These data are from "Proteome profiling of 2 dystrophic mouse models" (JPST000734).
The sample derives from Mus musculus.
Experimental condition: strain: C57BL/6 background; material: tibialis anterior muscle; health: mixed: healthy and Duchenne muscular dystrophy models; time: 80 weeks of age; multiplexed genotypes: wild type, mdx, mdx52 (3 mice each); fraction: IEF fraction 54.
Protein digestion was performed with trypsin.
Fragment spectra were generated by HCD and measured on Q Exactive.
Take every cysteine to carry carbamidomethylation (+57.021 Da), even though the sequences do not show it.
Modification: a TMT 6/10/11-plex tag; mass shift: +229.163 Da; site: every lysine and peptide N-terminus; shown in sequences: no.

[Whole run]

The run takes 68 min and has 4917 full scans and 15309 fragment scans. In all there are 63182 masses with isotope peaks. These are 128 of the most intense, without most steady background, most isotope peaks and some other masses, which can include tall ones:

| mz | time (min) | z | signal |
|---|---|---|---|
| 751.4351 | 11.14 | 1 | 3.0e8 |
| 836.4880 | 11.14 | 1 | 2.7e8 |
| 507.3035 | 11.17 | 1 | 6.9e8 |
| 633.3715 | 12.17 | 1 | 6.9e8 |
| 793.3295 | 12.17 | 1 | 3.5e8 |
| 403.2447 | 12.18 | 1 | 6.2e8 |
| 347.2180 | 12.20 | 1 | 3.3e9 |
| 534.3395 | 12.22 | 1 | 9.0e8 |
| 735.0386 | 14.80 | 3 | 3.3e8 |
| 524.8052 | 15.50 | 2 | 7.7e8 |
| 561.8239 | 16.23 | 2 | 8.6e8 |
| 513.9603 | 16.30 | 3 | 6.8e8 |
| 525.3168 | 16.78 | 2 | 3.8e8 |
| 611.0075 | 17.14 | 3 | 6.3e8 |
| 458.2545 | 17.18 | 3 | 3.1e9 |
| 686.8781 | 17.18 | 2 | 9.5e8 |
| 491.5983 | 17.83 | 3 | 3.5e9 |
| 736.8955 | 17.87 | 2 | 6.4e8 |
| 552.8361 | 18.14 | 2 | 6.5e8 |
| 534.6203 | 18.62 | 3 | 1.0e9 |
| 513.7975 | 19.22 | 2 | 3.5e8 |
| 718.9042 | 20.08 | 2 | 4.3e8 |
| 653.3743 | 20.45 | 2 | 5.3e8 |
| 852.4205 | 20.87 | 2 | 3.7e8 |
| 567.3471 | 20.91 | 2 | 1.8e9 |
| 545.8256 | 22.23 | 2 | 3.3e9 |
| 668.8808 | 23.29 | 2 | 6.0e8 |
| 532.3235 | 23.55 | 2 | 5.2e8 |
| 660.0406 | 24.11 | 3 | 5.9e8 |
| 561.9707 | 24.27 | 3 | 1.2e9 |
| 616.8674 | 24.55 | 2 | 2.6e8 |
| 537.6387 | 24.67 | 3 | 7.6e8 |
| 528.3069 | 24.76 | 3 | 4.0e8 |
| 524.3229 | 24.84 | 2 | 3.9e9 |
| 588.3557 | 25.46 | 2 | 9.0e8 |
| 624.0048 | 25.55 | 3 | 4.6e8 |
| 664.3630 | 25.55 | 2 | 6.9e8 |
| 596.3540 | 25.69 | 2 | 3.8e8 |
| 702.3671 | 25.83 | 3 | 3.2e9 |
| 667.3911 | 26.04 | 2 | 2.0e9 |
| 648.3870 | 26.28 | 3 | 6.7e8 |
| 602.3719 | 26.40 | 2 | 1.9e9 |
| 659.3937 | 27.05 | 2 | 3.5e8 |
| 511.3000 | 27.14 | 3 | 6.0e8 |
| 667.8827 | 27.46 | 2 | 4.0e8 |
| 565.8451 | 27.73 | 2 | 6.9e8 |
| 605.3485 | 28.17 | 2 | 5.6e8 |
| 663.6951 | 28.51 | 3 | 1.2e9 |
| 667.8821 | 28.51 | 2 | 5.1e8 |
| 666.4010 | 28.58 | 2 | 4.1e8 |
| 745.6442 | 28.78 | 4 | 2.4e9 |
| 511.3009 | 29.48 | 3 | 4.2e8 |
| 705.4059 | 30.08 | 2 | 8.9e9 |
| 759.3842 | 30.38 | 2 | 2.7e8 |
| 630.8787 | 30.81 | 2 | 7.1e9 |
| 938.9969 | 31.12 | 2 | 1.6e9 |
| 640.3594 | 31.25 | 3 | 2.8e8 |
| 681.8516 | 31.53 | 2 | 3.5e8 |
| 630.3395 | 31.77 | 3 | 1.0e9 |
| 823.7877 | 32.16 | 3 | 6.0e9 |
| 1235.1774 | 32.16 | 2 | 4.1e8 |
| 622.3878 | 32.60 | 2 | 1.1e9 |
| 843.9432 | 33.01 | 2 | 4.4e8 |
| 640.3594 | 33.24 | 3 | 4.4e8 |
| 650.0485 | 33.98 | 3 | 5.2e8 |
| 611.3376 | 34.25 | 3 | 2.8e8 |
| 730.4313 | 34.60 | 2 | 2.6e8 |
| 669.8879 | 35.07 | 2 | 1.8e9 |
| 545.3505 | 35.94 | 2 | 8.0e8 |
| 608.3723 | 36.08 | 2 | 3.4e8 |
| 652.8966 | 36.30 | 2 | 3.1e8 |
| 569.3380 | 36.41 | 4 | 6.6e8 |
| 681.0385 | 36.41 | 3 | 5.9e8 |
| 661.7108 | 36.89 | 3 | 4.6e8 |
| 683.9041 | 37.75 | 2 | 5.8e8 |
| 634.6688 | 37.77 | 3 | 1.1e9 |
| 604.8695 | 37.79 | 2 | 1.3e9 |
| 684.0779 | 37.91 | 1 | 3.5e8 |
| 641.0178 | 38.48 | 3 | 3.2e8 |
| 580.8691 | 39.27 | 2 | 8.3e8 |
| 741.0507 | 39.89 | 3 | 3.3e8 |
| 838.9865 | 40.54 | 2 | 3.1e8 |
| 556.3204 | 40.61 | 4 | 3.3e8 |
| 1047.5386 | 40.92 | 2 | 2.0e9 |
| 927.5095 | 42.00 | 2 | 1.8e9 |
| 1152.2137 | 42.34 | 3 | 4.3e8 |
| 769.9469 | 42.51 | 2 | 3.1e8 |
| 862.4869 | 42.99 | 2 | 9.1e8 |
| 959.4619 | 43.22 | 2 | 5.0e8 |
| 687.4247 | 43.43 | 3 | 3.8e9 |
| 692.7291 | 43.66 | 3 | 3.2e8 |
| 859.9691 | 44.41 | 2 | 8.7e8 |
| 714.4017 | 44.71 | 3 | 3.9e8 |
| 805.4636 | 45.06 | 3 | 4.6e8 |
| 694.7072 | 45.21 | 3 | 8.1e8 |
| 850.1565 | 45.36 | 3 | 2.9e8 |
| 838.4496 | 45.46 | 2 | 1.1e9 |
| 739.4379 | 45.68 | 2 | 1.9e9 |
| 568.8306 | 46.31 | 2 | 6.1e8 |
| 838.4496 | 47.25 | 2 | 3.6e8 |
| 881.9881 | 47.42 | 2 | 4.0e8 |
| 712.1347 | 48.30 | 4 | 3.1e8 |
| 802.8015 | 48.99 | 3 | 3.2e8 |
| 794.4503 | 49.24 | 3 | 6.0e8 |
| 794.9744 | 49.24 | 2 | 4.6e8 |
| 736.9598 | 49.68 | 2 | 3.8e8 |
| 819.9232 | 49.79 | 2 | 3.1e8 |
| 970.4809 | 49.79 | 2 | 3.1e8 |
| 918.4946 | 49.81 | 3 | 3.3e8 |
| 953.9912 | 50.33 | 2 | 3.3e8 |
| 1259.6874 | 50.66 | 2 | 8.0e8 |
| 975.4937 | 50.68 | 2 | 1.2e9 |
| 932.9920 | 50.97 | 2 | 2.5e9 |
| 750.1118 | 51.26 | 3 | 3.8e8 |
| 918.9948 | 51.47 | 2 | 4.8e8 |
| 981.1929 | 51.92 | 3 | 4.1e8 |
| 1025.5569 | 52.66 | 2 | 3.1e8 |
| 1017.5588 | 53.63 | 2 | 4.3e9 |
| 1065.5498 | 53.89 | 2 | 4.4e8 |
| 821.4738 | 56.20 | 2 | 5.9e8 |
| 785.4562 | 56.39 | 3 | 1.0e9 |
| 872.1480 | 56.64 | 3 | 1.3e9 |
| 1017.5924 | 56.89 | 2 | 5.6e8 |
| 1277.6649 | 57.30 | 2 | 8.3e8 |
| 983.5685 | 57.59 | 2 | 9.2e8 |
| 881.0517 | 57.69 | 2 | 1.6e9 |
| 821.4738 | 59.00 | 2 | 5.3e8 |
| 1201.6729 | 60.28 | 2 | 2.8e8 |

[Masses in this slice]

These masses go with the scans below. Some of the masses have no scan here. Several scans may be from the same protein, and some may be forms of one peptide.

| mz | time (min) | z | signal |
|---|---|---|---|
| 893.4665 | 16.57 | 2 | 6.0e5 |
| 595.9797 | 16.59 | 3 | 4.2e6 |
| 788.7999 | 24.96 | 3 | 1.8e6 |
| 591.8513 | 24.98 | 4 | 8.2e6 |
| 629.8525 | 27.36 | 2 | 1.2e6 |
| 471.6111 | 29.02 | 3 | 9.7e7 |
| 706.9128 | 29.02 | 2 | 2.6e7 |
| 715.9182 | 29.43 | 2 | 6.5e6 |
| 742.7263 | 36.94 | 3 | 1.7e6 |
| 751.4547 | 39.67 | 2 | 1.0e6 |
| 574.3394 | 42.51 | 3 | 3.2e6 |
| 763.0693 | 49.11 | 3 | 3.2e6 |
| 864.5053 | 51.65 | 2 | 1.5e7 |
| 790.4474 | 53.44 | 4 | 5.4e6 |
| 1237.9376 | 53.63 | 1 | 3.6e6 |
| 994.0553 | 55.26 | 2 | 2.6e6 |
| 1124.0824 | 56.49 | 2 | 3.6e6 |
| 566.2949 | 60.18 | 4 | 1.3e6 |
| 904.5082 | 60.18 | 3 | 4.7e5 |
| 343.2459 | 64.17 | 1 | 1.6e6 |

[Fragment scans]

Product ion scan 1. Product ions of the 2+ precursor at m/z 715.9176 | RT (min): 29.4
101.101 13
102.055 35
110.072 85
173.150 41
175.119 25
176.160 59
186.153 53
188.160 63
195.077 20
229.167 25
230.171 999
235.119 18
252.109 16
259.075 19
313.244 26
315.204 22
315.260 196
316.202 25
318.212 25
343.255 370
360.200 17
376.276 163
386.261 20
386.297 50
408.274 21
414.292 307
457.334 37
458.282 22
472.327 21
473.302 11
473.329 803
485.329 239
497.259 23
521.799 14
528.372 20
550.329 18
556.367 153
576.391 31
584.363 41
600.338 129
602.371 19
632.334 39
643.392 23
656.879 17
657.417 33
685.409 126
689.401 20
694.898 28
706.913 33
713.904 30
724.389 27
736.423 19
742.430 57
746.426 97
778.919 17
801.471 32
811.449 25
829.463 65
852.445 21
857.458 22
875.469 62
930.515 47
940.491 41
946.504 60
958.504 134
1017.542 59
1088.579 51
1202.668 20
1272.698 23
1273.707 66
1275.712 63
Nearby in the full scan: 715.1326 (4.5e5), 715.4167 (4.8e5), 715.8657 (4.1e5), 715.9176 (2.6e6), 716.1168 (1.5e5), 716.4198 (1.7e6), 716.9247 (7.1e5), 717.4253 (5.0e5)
Peak identities: 230.17 cleaved tag, 473.33 y2, 343.26 b1, 414.29 b2, 485.33 b3, 315.26 a1, 376.28 y1, 556.37 b4, 958.50 b8, 685.41 b5, 746.43 y5, 829.46 b7, 875.47 y6, 946.50 y7, 1017.54 y8, 742.43 b6, 1088.58 y9, 386.30 a2, 930.52 a8, 940.49 b8-H2O, 584.36 y3-H2O, 457.33 a3, 102.06 immonium E, 706.91 prec-H2O 2+, 657.42 a5, 801.47 a7, 811.45 b7-H2O, 857.46 y6-H2O, 528.37 a4, 689.40 y4, 602.37 y3
Peptide: LAAAEGSEPK, 99%
Protein: Protein phosphatase inhibitor 2 (Ppp1r2, Q9DCL8)

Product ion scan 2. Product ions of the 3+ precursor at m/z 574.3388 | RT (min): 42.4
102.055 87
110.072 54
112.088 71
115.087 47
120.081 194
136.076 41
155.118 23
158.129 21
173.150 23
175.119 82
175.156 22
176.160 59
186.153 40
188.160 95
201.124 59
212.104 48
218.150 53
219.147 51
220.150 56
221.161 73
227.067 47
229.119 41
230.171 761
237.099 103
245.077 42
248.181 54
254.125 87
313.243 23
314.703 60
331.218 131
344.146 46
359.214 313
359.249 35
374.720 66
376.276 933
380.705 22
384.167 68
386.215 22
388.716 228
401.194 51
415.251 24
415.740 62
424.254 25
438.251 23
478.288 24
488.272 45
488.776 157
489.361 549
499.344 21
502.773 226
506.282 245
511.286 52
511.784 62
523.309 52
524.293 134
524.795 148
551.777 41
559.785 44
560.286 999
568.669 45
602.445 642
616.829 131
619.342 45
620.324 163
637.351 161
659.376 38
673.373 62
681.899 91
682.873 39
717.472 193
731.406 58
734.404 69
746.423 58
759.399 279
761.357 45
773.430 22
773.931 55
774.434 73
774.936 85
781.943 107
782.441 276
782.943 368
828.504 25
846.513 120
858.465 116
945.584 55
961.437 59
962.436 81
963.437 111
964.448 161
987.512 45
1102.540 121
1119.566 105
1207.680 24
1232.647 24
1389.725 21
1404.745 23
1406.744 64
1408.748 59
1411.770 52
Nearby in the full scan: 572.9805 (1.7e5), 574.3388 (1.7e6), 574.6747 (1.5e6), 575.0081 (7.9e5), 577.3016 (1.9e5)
Peak identities: 560.29 b7 2+, 376.28 y1, 230.17 cleaved tag, 602.45 y3, 489.36 y2, 359.21 b1, 759.40 b4-NH3, 506.28 b2, 388.72 b4 2+, 502.77 b6 2+, 120.08 immonium F, 717.47 y4, 620.32 b3, 616.83 b8 2+, 331.22 a1, 1102.54 b7-NH3, 846.51 y5, 858.47 b5-NH3, 1119.57 b7, 681.90 y9 2+, 102.06 immonium E, 112.09 immonium R-NH3, 673.37 b9 2+, 201.12 internal-VE-CO, 945.58 y6, 227.07 internal-ED-H2O, 344.15 internal-VED, 568.67 prec-NH3 3+, 488.27 b2-H2O, 987.51 b6-NH3, 245.08 internal-ED, 229.12 internal-VE, 551.78 b7-NH3 2+, 359.25 y1-NH3, 828.50 y5-H2O, 478.29 a2, 415.25 y5-NH3 2+, 1232.65 b8, 438.25 b5 2+
Peptide: EFNRVEDIIK, 99%
Protein: Collagen alpha-1(XII) chain (Col12a1, Q60847)

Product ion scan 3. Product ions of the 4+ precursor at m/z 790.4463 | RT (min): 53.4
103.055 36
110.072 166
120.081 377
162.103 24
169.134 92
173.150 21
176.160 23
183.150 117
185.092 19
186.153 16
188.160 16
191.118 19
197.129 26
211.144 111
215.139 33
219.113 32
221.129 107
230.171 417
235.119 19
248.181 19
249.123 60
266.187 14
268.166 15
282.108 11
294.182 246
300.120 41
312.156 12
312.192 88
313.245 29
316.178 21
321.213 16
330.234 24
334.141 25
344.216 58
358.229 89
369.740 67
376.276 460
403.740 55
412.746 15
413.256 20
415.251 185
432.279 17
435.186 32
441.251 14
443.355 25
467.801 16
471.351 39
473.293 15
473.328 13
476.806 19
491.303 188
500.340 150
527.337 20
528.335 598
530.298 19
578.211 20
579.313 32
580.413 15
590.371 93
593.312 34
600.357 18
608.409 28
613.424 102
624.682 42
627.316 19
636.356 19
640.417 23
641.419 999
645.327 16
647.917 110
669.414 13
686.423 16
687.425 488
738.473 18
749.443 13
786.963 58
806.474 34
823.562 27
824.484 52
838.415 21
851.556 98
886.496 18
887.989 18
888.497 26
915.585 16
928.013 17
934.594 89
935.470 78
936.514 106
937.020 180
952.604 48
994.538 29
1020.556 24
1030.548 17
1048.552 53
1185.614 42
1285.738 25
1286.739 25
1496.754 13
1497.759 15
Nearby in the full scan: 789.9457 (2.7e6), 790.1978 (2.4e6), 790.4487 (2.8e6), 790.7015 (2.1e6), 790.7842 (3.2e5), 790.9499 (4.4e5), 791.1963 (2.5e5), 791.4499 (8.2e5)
Peak identities: 641.42 b4, 528.34 b3, 687.43 y4, 376.28 y1, 230.17 cleaved tag, 120.08 immonium F, 294.18 internal-PLT-H2O, 491.30 y2, 415.25 b2, 937.02 y12 2+ isotope, 110.07 immonium H, 500.34 a3, 183.15 internal-LP-CO, 211.14 internal-LP, 647.92 y7 2+, 221.13 internal-TF-CO, 936.51 y12 2+, 613.42 a4, 851.56 b6, 590.37 y3, 169.13 internal-PV-CO, 358.23 b1, 934.59 b7-H2O, 312.19 internal-PLT, 935.47 internal-PSDYN(+0.98)K, 249.12 internal-TF, 786.96 y9 2+, 344.22 y4 2+, 403.74 y5-H2O 2+, 824.48 y5, 952.60 b7, 624.68 y12 3+, 300.12 internal-DPS, 471.35 internal-KI, 806.47 y5-H2O, 215.14 internal-LT, 435.19 internal-TFAD, 219.11 internal-FA, 608.41 internal-KIH, 823.56 a6, 888.50 y11 2+ isotope, 197.13 internal-PV, 443.36 internal-KI-CO, 1286.74 b10 isotope, 334.14 internal-FAD, 1285.74 b10, 330.23 a1, 578.21 internal-PSDYN(+0.98), 191.12 internal-FA-CO, 530.30 internal-PLTFA, 185.09 internal-PS, 235.12 internal-HP, 636.36 internal-YN(+0.98)K, 738.47 b5, 887.99 y11 2+, 432.28 y7 3+, 928.01 y12-NH3 2+, 645.33 internal-PLTFAD, 473.29 y2-H2O, 412.75 y5 2+, 749.44 internal-YN(+0.98)KI, 669.41 y4-H2O, 312.16 internal-PVD, 282.11 internal-DPS-H2O
Peptide: QGLLPLTFADPSDYN(+0.98)KIHPVDK at M+2, 90%
Protein: Aconitate hydratase, mitochondrial (Aco2, Q99KI0)

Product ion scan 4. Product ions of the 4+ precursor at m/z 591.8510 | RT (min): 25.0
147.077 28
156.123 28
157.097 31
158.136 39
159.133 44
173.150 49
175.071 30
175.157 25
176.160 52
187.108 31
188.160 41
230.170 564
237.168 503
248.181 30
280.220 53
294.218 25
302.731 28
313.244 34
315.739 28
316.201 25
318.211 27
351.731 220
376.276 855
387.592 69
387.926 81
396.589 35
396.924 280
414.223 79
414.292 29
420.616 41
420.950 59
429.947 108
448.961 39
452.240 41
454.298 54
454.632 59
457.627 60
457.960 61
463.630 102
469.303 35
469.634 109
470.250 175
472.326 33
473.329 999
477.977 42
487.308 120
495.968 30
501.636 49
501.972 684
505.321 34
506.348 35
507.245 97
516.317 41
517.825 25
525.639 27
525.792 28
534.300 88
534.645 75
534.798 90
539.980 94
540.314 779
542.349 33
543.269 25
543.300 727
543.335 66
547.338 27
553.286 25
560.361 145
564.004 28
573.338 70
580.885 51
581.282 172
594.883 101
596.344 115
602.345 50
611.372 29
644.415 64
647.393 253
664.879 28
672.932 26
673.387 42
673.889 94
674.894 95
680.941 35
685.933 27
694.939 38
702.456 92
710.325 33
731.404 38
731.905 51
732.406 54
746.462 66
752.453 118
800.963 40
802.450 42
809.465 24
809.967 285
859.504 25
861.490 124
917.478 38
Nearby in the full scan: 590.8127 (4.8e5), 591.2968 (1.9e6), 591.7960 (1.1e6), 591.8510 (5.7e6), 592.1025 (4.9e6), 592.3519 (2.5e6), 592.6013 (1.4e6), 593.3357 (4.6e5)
Peak identities: 473.33 y2, 376.28 y1, 540.31 b8 3+, 501.97 b7 3+, 230.17 cleaved tag, 237.17 y2 2+, 809.97 b8 2+, 396.92 b4 3+, 647.39 y4, 351.73 b2 2+, 560.36 y3, 861.49 y6, 487.31 internal-KE, 752.45 b7 2+, 429.95 b5 3+, 463.63 b6 3+, 594.88 b4 2+, 702.46 b2, 573.34 b9 3+, 543.34 y3-NH3, 746.46 y5, 644.42 b5 2+, 602.35 b10 3+, 800.96 b8-H2O 2+, 694.94 b6 2+, 542.35 y3-H2O, 187.11 internal-VS, 175.07 internal-SS, 147.08 internal-SS-CO, 685.93 b6-H2O 2+, 294.22 b1 2+, 859.50 b9 2+
Peptide: KDKEVTDDVSSPK, 99%
Protein: Triadin (Trdn, E9Q9K5)

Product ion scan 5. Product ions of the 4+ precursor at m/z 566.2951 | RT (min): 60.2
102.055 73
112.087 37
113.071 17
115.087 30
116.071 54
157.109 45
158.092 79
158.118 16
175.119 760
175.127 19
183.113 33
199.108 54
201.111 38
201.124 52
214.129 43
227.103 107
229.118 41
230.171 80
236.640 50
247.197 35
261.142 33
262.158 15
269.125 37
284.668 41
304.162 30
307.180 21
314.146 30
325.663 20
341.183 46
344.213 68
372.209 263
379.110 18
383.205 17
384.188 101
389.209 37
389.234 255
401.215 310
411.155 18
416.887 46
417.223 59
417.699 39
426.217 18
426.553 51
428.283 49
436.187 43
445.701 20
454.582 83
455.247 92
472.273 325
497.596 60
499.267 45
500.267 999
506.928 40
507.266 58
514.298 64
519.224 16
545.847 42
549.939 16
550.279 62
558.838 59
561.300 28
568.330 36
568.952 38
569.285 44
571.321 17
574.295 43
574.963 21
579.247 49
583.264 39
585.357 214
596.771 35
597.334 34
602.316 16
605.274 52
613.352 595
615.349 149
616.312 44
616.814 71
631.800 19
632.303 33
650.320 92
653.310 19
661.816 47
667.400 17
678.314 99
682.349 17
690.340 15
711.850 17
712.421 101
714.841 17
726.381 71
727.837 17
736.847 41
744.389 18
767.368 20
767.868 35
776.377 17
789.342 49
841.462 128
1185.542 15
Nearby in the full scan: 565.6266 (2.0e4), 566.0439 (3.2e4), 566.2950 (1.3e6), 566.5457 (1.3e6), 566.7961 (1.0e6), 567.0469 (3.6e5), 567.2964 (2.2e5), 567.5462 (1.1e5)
Peak identities: nothing assigned
Peptide: unidentified

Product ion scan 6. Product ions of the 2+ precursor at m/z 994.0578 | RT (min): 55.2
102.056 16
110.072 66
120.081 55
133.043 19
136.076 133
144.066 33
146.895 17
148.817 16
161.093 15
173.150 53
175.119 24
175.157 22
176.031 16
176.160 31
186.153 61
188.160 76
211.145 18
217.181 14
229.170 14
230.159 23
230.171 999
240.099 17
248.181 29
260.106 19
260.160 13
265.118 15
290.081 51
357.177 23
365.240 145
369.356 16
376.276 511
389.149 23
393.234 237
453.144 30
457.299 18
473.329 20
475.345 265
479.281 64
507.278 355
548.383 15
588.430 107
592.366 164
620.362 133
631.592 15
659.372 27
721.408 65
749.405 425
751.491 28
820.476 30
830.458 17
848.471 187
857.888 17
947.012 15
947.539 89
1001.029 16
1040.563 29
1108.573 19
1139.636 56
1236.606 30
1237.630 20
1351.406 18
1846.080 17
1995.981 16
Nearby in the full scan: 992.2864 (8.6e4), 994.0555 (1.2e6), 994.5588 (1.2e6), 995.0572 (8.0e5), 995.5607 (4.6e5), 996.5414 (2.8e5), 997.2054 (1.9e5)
Peak identities: 230.17 cleaved tag, 376.28 y1, 749.41 b4, 507.28 b2, 475.35 y2, 393.23 b1, 848.47 b5, 592.37 a3, 365.24 a1, 136.08 immonium Y, 620.36 b3, 588.43 y3, 947.54 b6, 721.41 a4, 479.28 a2, 1139.64 y7, 290.08 internal-CE, 820.48 a5, 1236.61 b8, 453.14 internal-CEY, 1040.56 y6, 751.49 y4, 389.15 internal-VCE, 357.18 internal-NIE, 133.04 immonium C(cam), 260.11 internal-VC, 830.46 b5-H2O, 102.06 immonium E
Peptide: YNIEVVCEYIVK, 99%
Protein: Eukaryotic translation initiation factor 2 subunit 3, X-linked (Eif2s3x, Q9Z0N1) (or a close relative)

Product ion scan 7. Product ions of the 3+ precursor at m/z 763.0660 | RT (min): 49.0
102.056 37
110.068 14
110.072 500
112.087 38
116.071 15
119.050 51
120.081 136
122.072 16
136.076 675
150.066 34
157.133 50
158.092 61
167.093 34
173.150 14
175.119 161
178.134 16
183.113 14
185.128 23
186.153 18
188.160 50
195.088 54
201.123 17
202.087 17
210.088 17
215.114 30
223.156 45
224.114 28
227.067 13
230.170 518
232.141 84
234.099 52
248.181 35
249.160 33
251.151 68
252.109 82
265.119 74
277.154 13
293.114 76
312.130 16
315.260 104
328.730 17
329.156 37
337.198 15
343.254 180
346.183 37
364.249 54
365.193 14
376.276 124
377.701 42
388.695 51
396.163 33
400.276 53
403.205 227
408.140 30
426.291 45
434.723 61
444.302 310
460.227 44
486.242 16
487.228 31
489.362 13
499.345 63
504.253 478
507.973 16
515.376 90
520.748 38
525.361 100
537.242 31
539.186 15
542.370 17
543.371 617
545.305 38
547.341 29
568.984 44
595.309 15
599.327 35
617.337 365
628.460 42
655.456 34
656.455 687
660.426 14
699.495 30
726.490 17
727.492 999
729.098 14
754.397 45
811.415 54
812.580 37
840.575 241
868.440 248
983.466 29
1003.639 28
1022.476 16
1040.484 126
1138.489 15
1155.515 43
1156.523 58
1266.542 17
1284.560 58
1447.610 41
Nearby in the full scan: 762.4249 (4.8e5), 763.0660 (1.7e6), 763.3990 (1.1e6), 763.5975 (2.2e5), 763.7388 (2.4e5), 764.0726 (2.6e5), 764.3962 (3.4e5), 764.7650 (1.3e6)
Peak identities: 727.49 b5, 656.46 b4, 136.08 immonium Y, 543.37 b3, 230.17 cleaved tag, 110.07 immonium H, 504.25 y5, 617.34 y6, 444.30 b2, 868.44 y9, 840.58 b6, 403.21 y4, 343.25 b1, 175.12 y1, 1040.48 y11, 315.26 a1, 525.36 b3-H2O, 515.38 a3, 232.14 y2, 252.11 internal-GGH, 293.11 internal-YE, 265.12 internal-YE-CO, 251.15 internal-HL, 158.09 y1-NH3, 434.72 y9 2+, 1156.52 y12 isotope, 1284.56 y13, 811.42 y8, 195.09 internal-GH, 157.13 internal-IA-CO, 223.16 internal-HL-CO, 754.40 y7, 426.29 b2-H2O, 1155.52 y12, 628.46 a4, 377.70 y7 2+, 1447.61 y14, 112.09 immonium R-NH3, 520.75 y11 2+, 812.58 a6, 346.18 y3, 102.06 immonium E, 329.16 y3-NH3, 599.33 y6-H2O, 167.09 internal-GH-CO, 249.16 internal-IY-CO, 487.23 y5-NH3, 408.14 internal-YED, 215.11 y2-NH3, 699.50 a5, 983.47 y10, 1003.64 b7, 185.13 internal-IA, 1266.54 y13-H2O, 201.12 internal-TV, 486.24 y5-H2O, 1022.48 y11-H2O, 1138.49 y12-NH3, 365.19 internal-GGHL, 183.11 internal-TV-H2O, 277.15 internal-IY
Peptide: ITVIAIYEDGDGGHLTGNGR, 99%
Protein: Collagen alpha-1(XII) chain (Col12a1, Q60847)

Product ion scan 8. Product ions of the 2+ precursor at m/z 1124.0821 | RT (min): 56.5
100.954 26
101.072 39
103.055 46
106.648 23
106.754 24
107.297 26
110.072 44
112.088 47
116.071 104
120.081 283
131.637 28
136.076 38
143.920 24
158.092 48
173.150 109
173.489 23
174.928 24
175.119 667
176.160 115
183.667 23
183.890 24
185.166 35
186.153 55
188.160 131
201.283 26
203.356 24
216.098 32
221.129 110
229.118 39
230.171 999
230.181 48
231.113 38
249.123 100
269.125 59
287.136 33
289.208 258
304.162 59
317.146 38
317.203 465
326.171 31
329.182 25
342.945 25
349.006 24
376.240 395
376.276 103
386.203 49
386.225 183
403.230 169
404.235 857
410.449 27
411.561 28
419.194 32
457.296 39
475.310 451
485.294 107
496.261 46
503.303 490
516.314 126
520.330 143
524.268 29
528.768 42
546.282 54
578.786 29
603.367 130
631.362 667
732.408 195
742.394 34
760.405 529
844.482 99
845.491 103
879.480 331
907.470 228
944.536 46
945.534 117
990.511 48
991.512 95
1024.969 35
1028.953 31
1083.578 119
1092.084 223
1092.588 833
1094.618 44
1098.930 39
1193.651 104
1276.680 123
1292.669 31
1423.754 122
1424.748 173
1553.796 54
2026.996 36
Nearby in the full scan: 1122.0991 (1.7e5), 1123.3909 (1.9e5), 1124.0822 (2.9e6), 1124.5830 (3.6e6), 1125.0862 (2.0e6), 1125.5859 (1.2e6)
Peak identities: 230.17 cleaved tag, 404.24 b2, 175.12 y1, 631.36 b4, 760.41 b5, 503.30 b3, 317.20 b1, 475.31 a3, 376.24 a2, 879.48 a6, 120.08 immonium F, 289.21 a1, 907.47 b6, 1092.08 prec-CH4SO 2+, 732.41 a5, 386.23 b2-H2O, 1424.75 y12-CH4SO isotope, 403.23 y3, 603.37 a4, 516.31 y4, 1423.75 y12-CH4SO, 945.53 y8, 221.13 internal-TF-CO, 485.29 b3-H2O, 1193.65 y10, 845.49 y7 isotope, 249.12 internal-TF, 844.48 y7, 304.16 y2, 386.20 y3-NH3, 990.51 b7-CH4SO, 158.09 y1-NH3, 112.09 immonium R-NH3, 101.07 immonium Q, 229.12 internal-VE, 231.11 internal-TF-H2O, 317.15 internal-TSQ, 742.39 b5-H2O, 287.14 y2-NH3, 216.10 internal-SQ, 329.18 internal-SQL
Peptide: SSVQEFM(+15.99)TFTSQLIVER, 99%
Protein: Synaptobrevin homolog YKT6 (Ykt6, Q9CQW1)

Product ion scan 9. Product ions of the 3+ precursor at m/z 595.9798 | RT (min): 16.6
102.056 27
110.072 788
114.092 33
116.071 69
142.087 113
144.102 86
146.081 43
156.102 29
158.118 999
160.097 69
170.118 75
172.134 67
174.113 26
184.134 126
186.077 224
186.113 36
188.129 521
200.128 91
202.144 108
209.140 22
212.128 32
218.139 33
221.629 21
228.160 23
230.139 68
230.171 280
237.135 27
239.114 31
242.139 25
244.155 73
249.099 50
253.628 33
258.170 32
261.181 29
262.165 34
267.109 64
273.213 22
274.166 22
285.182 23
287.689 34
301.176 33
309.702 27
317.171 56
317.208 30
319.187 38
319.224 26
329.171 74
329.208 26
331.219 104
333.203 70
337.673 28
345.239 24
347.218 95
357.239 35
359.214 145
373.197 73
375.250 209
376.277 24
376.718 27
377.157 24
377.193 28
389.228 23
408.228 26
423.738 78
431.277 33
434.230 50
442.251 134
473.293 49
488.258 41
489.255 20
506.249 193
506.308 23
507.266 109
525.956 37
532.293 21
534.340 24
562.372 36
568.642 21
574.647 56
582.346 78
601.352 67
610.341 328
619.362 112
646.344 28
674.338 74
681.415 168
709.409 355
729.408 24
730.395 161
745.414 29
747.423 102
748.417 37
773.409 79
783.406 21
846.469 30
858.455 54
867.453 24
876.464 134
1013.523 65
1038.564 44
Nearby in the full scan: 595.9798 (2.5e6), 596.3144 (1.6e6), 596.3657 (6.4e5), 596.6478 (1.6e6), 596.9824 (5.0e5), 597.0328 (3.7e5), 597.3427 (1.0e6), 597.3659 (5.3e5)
Peak identities: 110.07 immonium H, 709.41 b5-CH4SO, 610.34 b4-CH4SO, 230.17 cleaved tag, 506.25 b2, 730.40 y4-NH3, 359.21 b1, 442.25 b2-CH4SO, 876.46 y5, 619.36 y3, 507.27 y6 2+, 331.22 a1, 747.42 y4, 773.41 b5, 674.34 b4, 601.35 y3-H2O, 1013.52 y6, 574.65 prec-CH4SO 3+, 858.46 y5-H2O, 301.18 y3-H2O 2+, 846.47 b6-CH4SO, 745.41 a5, 646.34 a4, 102.06 immonium E, 729.41 y4-H2O
Peptide: EM(+15.99)PAVHEQKDQ, 99%
Protein: Triadin (Trdn, E9Q9K5)

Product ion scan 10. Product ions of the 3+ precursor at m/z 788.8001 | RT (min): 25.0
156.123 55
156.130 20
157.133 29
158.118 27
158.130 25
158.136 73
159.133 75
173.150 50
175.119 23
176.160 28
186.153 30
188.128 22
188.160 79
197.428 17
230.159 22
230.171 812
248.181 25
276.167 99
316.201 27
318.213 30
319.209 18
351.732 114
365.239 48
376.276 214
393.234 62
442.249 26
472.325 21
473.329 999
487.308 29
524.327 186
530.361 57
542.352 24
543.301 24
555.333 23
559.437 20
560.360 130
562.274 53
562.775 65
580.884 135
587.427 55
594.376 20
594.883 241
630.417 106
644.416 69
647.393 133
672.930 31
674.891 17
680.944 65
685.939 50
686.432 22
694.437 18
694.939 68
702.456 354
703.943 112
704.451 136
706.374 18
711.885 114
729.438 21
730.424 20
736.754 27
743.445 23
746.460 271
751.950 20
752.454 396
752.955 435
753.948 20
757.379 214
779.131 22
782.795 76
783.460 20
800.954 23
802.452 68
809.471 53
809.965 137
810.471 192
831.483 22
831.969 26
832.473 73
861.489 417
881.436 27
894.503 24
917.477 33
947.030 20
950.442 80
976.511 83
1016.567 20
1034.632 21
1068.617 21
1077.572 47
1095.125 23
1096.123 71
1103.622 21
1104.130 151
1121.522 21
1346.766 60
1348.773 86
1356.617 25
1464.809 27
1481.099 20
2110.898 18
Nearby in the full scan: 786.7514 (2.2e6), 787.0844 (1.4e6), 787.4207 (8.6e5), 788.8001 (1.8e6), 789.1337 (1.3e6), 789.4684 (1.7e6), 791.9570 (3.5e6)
Same neutral mass as scan 4, at another charge and at about the same time. Shared peaks include scan 4's b7 2+, b8 2+, y1, y2, y3, y4, y5 and y6.
Peak identities: 473.33 y2, 230.17 cleaved tag, 752.96 b7 2+ isotope, 861.49 y6, 752.45 b7 2+, 702.46 b2, 746.46 y5, 594.88 b4 2+, 376.28 y1, 810.47 b8 2+ isotope, 809.97 b8 2+, 647.39 y4, 560.36 y3, 351.73 b2 2+, 976.51 y7, 782.80 prec-H2O 3+, 644.42 b5 2+, 694.94 b6 2+, 530.36 b3 2+, 587.43 b1, 685.94 b6-H2O 2+, 1077.57 y8, 487.31 internal-KE, 831.97 y11 2+, 894.50 b10-NH3 2+, 542.35 y3-H2O, 800.95 b8-H2O 2+, 743.45 b7-H2O 2+, 686.43 b6-NH3 2+, 729.44 y5-NH3, 559.44 a1
Peptide: KDKEVTDDVSSPK, 99%
Protein: Triadin (Trdn, E9Q9K5)

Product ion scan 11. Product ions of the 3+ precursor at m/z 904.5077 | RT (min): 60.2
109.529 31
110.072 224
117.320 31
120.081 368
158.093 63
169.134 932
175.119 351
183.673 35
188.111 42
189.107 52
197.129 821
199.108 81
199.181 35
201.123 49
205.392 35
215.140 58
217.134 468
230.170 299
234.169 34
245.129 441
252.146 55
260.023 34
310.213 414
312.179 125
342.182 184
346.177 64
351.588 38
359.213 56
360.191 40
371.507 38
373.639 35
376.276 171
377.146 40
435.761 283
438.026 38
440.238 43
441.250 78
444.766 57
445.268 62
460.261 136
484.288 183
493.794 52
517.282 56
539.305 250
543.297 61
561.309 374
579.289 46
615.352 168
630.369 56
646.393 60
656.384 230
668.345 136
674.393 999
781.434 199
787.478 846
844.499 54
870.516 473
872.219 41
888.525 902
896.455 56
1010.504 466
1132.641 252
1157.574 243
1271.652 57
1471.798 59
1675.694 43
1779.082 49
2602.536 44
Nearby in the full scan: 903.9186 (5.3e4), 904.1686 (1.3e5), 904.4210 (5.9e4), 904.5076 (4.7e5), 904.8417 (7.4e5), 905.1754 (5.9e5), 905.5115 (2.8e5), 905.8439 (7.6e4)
Peak identities: 674.39 b4, 169.13 internal-PV-CO, 888.53 b6, 787.48 b5, 197.13 internal-PV, 870.52 b6-H2O, 217.13 internal-PF-CO, 1010.50 y9, 245.13 internal-PF, 310.21 internal-PVL, 561.31 b3, 120.08 immonium F, 175.12 y1, 230.17 cleaved tag, 1132.64 b8, 539.31 y4, 1157.57 y10, 656.38 b4-H2O, 110.07 immonium H, 781.43 y6, 342.18 internal-PFP, 460.26 b2, 668.35 y5, 312.18 y2, 199.11 internal-TP, 441.25 internal-PFPV, 346.18 internal-TPF, 158.09 y1-NH3, 543.30 b3-H2O, 215.14 internal-TL, 896.46 y7, 359.21 b1, 579.29 y10 2+, 440.24 y3, 377.15 internal-FGGD
Peptide: ETTLITPFPVLLFGGDIEVQHR, 99%
Protein: ATP-dependent RNA helicase DHX29 (Dhx29, Q6PGC1)

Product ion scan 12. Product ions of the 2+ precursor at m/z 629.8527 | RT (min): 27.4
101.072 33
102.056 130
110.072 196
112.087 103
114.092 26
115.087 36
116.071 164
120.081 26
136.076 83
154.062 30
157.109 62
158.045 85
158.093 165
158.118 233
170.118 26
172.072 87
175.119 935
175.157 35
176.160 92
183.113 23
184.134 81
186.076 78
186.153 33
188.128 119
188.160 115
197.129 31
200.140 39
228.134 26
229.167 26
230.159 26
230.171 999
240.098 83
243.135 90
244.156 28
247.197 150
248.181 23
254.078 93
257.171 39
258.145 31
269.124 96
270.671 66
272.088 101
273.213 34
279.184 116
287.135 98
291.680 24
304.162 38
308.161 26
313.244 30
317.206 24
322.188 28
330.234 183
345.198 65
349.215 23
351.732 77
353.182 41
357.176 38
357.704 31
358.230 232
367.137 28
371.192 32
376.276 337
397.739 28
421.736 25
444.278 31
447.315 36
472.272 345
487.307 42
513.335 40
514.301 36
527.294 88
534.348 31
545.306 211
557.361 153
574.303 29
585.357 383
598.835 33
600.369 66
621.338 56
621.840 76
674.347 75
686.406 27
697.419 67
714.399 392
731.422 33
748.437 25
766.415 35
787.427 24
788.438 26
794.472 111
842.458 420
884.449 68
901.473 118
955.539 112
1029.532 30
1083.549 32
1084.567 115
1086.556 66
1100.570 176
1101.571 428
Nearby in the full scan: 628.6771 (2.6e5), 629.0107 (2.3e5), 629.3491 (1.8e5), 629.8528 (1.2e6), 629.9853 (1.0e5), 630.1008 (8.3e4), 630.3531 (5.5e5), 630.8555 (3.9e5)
Peak identities: 230.17 cleaved tag, 175.12 y1, 842.46 b5, 714.40 b4, 585.36 b3, 472.27 b2, 358.23 b1, 545.31 y4, 330.23 a1, 158.09 y1-NH3, 557.36 a3, 102.06 immonium E, 901.47 y7, 955.54 b6, 112.09 immonium R-NH3, 287.14 y2-NH3, 243.14 internal-IE, 527.29 y4-H2O, 621.84 prec-NH3 2+ isotope, 674.35 y5, 884.45 y7-NH3, 157.11 y1-H2O, 621.34 prec-NH3 2+, 353.18 internal-IEQ-H2O, 200.14 internal-NI-CO, 304.16 y2, 357.18 internal-NIE, 101.07 immonium Q, 371.19 internal-IEQ, 444.28 a2, 686.41 a4, 228.13 internal-NI, 787.43 y6
Peptide: QNIEQLER, 99%
Protein: Proline-serine-threonine phosphatase-interacting protein 1 (Pstpip1, P97814)

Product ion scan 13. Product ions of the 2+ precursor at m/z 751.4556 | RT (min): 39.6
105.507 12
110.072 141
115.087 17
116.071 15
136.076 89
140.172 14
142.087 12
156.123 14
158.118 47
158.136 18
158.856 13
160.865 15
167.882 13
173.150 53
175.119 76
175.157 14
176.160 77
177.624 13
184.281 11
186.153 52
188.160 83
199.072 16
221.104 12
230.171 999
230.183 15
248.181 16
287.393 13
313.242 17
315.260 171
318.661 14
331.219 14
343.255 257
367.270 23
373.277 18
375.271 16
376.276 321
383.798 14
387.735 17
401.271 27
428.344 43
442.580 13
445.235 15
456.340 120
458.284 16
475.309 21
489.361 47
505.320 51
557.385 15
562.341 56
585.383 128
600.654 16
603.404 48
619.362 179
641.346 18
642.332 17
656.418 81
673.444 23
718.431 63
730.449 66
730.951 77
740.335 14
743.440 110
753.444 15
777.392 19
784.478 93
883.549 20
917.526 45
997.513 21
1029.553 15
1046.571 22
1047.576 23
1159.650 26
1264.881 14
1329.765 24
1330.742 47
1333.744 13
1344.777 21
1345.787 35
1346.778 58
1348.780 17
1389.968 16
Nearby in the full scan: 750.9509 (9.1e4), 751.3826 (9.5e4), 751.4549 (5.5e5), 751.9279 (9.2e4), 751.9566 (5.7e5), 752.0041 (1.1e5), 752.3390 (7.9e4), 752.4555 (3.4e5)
Peak identities: 230.17 cleaved tag, 376.28 y1, 343.26 b1, 619.36 y4, 315.26 a1, 585.38 b3, 456.34 b2, 784.48 b5, 656.42 b4, 718.43 y5, 562.34 y3, 505.32 y2, 917.53 y7, 428.34 a2, 1159.65 y9, 1047.58 y8 isotope, 1046.57 y8, 883.55 b6, 1029.55 y8-NH3, 557.39 a3
Peptide: LIEAQVGGEK, 99%
Protein: Aconitate hydratase, mitochondrial (Aco2, Q99KI0)

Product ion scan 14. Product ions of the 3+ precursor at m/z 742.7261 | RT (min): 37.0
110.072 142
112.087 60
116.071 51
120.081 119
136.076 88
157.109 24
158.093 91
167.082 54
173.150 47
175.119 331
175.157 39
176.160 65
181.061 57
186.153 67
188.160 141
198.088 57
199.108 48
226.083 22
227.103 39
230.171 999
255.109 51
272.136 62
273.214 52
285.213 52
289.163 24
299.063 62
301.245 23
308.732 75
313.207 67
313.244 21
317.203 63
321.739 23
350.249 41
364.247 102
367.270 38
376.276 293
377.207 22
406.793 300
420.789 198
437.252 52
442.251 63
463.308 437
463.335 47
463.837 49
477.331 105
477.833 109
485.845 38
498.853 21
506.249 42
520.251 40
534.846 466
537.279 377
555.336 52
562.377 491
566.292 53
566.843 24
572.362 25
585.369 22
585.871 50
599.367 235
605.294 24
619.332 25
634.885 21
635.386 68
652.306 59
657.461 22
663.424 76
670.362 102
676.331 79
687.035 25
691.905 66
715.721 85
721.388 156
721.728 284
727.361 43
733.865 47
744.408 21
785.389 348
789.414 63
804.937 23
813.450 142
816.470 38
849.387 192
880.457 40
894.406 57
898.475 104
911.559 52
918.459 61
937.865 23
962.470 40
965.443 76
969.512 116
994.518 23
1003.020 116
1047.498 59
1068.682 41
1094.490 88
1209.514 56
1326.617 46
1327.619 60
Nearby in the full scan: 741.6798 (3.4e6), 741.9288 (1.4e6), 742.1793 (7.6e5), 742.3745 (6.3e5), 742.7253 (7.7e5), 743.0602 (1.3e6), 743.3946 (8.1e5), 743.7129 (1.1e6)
Peak identities: 230.17 cleaved tag, 537.28 y4, 175.12 y1, 721.73 prec-CH4SO 3+ isotope, 721.39 prec-CH4SO 3+, 120.08 immonium F, 969.51 b13 2+, 158.09 y1-NH3, 1094.49 y9, 965.44 y8, 272.14 y2-NH3, 112.09 immonium R-NH3, 652.31 y5, 894.41 y7, 1209.51 y10, 1068.68 b6-CH4SO, 520.25 y4-NH3, 157.11 y1-H2O, 566.84 b6 2+, 289.16 y2, 377.21 b1
Peptide: M(+15.99)KGLIDEANQDFTNR, 99%
Protein: Fibrinogen alpha chain (Fga, E9PV24)

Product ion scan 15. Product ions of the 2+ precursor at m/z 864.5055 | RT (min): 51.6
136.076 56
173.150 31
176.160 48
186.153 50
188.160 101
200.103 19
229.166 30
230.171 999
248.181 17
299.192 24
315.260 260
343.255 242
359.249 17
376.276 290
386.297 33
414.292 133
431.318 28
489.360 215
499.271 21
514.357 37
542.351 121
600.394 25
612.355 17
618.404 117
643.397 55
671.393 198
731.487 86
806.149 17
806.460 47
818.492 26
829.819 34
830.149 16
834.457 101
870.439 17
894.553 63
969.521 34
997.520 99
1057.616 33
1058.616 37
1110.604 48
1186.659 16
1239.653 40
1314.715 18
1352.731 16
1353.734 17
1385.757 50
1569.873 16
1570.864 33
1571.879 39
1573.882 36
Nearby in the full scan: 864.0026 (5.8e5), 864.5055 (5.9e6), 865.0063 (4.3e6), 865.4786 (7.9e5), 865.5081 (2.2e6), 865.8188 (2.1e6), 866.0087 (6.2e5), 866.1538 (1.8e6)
Peak identities: 230.17 cleaved tag, 376.28 y1, 315.26 a1, 343.26 b1, 489.36 y2, 671.39 b4, 414.29 b2, 542.35 b3, 618.40 y3, 834.46 b5, 997.52 b6, 731.49 y4, 894.55 y5, 136.08 immonium Y, 643.40 a4, 1385.76 y9, 1110.60 b7, 806.46 a5, 1239.65 b8, 1058.62 y6 isotope, 514.36 a3, 969.52 a6, 386.30 a2, 1057.62 y6, 600.39 y3-H2O, 200.10 internal-AQ, 1314.72 y8, 359.25 y1-NH3, 1353.73 b9 isotope, 1352.73 b9, 1186.66 y7
Peptide: IAQEYYLELK, 99%
Protein: NADH dehydrogenase [ubiquinone] 1 alpha subcomplex assembly factor 4 (Ndufaf4, Q9D1H6)

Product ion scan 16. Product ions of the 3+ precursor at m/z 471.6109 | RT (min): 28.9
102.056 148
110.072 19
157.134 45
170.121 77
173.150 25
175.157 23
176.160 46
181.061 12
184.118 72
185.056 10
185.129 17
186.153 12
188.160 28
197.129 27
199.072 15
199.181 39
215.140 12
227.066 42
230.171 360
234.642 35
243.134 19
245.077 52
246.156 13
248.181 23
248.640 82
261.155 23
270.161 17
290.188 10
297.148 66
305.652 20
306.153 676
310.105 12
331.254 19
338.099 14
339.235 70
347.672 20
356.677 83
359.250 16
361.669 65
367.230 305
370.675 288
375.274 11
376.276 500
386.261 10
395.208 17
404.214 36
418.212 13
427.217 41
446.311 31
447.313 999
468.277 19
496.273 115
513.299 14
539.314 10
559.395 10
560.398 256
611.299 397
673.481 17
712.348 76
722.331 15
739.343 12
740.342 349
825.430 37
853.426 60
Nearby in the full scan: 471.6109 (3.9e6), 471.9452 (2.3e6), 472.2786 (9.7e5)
Peak identities: 447.31 y2, 306.15 b3 2+, 376.28 y1, 611.30 b3, 230.17 cleaved tag, 740.34 b4, 367.23 b1, 370.68 b4 2+, 560.40 y3, 102.06 immonium E, 496.27 b2, 248.64 b2 2+, 712.35 a4, 184.12 b1 2+, 339.24 a1, 297.15 b3-H2O 2+, 361.67 b4-H2O 2+, 853.43 b5, 245.08 internal-ED, 157.13 internal-LA-CO, 227.07 internal-ED-H2O, 427.22 b5 2+, 825.43 a5, 243.13 internal-EL, 468.28 a2, 110.07 immonium H, 185.13 internal-LA, 673.48 y4, 359.25 y1-NH3, 722.33 b4-H2O, 418.21 b5-H2O 2+, 215.14 internal-EL-CO
Peptide: HEDELLAK, 99%
Protein: Myosin-9 (Myh9, Q8VDD5)

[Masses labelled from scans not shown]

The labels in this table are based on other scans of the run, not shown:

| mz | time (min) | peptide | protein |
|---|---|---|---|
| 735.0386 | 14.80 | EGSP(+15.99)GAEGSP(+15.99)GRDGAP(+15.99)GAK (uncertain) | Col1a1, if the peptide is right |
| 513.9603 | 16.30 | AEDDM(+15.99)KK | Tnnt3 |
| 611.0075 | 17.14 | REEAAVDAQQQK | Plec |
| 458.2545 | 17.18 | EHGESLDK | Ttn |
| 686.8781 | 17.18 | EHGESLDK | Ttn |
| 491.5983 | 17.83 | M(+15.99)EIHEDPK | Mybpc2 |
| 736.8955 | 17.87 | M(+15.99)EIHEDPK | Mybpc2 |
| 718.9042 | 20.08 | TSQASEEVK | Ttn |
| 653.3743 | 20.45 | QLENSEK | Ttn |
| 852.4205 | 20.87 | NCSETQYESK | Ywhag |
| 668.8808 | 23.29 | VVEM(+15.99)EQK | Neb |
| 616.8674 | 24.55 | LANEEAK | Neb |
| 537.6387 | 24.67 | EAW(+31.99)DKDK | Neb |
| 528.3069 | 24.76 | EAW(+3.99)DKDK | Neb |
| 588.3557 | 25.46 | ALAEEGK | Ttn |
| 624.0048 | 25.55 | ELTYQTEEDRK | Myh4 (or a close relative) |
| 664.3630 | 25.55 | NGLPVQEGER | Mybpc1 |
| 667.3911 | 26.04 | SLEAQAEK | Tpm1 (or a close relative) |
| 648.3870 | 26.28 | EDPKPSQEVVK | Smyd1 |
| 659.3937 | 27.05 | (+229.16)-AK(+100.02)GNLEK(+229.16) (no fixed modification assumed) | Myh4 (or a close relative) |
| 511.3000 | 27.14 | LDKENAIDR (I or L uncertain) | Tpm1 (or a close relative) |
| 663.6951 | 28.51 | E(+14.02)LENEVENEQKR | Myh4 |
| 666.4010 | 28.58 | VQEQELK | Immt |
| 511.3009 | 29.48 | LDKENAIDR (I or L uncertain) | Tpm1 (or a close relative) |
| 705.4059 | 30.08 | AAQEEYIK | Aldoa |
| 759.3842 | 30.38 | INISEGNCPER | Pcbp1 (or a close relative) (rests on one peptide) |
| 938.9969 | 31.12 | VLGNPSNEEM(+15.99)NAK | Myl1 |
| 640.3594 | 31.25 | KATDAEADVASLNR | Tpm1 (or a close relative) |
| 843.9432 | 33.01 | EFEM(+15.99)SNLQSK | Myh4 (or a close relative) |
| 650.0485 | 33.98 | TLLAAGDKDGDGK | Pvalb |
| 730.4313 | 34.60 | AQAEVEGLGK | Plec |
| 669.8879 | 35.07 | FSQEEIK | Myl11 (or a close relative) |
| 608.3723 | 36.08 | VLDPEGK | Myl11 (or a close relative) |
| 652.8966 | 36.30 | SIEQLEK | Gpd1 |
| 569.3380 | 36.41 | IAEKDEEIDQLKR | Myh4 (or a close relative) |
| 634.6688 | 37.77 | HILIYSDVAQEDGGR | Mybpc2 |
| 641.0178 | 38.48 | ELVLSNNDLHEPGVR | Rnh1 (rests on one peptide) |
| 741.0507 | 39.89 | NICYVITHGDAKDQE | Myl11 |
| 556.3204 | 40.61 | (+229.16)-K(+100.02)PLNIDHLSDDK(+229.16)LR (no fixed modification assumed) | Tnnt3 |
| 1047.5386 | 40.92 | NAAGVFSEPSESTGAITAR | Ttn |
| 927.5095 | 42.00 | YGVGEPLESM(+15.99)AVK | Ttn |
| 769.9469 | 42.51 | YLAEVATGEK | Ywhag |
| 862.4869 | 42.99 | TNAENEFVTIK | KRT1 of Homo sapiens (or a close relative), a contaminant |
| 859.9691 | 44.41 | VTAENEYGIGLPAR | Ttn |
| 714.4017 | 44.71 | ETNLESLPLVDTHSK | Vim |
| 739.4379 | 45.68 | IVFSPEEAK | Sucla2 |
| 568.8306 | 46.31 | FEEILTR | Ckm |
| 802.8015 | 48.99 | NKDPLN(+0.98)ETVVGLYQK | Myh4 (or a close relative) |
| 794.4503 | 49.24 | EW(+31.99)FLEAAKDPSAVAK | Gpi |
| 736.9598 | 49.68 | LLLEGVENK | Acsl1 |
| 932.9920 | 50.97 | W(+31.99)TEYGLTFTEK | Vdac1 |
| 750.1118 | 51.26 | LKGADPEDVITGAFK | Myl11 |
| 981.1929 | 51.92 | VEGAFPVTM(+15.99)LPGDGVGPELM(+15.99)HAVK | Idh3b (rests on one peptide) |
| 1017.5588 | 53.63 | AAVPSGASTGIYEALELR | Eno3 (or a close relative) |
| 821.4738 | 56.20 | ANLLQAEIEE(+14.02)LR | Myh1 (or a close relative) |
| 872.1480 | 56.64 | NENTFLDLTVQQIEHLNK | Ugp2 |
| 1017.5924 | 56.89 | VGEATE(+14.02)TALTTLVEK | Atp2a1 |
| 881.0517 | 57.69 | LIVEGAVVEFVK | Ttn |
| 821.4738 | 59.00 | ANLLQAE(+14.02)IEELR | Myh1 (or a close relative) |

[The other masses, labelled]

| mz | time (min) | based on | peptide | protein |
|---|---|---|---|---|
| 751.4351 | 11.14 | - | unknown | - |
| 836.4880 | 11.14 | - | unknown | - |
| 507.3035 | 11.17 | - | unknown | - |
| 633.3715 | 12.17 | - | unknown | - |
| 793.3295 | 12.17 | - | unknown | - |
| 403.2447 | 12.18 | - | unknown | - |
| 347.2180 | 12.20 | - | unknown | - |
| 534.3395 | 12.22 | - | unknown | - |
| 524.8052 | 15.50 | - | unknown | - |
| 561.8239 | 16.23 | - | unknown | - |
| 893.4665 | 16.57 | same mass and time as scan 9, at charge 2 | EM(+15.99)PAVHEQKDQ | Trdn |
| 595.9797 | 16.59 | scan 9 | EM(+15.99)PAVHEQKDQ | Trdn |
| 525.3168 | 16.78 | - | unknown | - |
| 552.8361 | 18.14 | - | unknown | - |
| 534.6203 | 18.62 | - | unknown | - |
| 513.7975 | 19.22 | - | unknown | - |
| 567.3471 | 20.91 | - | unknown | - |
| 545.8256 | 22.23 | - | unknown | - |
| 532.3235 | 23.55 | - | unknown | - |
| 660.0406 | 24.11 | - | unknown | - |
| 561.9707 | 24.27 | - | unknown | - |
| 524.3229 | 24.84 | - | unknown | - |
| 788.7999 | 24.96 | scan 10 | KDKEVTDDVSSPK | Trdn |
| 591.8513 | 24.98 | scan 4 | KDKEVTDDVSSPK | Trdn |
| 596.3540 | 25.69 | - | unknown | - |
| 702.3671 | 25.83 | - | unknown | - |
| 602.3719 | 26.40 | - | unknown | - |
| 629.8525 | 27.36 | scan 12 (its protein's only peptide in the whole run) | QNIEQLER | Pstpip1 (rests on one peptide) |
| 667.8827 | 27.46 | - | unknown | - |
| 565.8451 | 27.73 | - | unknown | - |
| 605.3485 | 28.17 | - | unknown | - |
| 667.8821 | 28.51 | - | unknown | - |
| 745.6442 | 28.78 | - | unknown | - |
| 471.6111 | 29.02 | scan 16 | HEDELLAK | Myh9 |
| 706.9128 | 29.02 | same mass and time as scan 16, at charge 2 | HEDELLAK | Myh9 |
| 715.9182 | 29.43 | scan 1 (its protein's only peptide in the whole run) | LAAAEGSEPK | Ppp1r2 (rests on one peptide) |
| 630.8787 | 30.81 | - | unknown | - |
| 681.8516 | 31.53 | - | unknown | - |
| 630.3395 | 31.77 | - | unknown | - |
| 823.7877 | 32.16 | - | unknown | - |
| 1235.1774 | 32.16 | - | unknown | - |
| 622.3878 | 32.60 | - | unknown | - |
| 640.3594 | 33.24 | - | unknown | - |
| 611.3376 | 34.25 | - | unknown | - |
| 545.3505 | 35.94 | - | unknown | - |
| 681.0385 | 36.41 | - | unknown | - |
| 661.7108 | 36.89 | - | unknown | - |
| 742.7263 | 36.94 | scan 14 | M(+15.99)KGLIDEANQDFTNR | Fga |
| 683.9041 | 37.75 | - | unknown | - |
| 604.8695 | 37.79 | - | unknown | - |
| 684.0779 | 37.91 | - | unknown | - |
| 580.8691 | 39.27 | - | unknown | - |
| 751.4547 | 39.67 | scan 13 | LIEAQVGGEK | Aco2 |
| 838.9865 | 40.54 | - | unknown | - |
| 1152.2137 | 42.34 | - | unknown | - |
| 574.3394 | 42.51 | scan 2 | EFNRVEDIIK | Col12a1 |
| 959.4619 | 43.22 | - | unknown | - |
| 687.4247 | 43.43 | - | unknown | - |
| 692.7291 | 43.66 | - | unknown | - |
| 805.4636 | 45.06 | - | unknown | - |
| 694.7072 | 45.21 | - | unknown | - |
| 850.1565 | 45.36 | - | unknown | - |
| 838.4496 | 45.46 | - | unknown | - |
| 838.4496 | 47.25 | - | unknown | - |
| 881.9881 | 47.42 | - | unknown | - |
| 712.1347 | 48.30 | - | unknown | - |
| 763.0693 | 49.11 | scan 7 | ITVIAIYEDGDGGHLTGNGR | Col12a1 |
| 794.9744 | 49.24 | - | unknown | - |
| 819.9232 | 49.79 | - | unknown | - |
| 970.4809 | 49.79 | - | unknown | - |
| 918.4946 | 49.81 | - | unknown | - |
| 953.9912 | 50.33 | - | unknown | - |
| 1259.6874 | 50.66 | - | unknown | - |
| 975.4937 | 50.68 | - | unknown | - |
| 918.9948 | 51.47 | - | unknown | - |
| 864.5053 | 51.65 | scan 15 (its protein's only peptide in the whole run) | IAQEYYLELK | Ndufaf4 (rests on one peptide) |
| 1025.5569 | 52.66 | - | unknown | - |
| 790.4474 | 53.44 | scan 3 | QGLLPLTFADPSDYN(+0.98)KIHPVDK at M+2 | Aco2 |
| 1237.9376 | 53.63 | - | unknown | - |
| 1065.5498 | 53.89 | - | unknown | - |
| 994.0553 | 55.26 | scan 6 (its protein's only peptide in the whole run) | YNIEVVCEYIVK | Eif2s3x (or a close relative) (rests on one peptide) |
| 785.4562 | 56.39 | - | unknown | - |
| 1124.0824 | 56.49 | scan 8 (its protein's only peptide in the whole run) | SSVQEFM(+15.99)TFTSQLIVER | Ykt6 (rests on one peptide) |
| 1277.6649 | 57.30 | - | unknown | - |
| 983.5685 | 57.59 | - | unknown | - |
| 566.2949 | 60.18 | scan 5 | unknown | - |
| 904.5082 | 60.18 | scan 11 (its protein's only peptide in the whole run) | ETTLITPFPVLLFGGDIEVQHR | Dhx29 (rests on one peptide) |
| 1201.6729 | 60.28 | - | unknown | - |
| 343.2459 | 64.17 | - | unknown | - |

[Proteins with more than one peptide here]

- Scans 2 and 7: 2 peptides of Collagen alpha-1(XII) chain (Col12a1, Q60847). These scans cover residues 496-505 and 2095-2114 of its 3120 residues.
- Scans 3 and 13: 2 peptides of Aconitate hydratase, mitochondrial (Aco2, Q99KI0). These scans cover residues 129-138 and 702-723 of its 780 residues.
- Scans 4, 9 and 10: 2 peptides of Triadin (Trdn, E9Q9K5). These scans cover residues 254-264 and 632-644 of its 693 residues.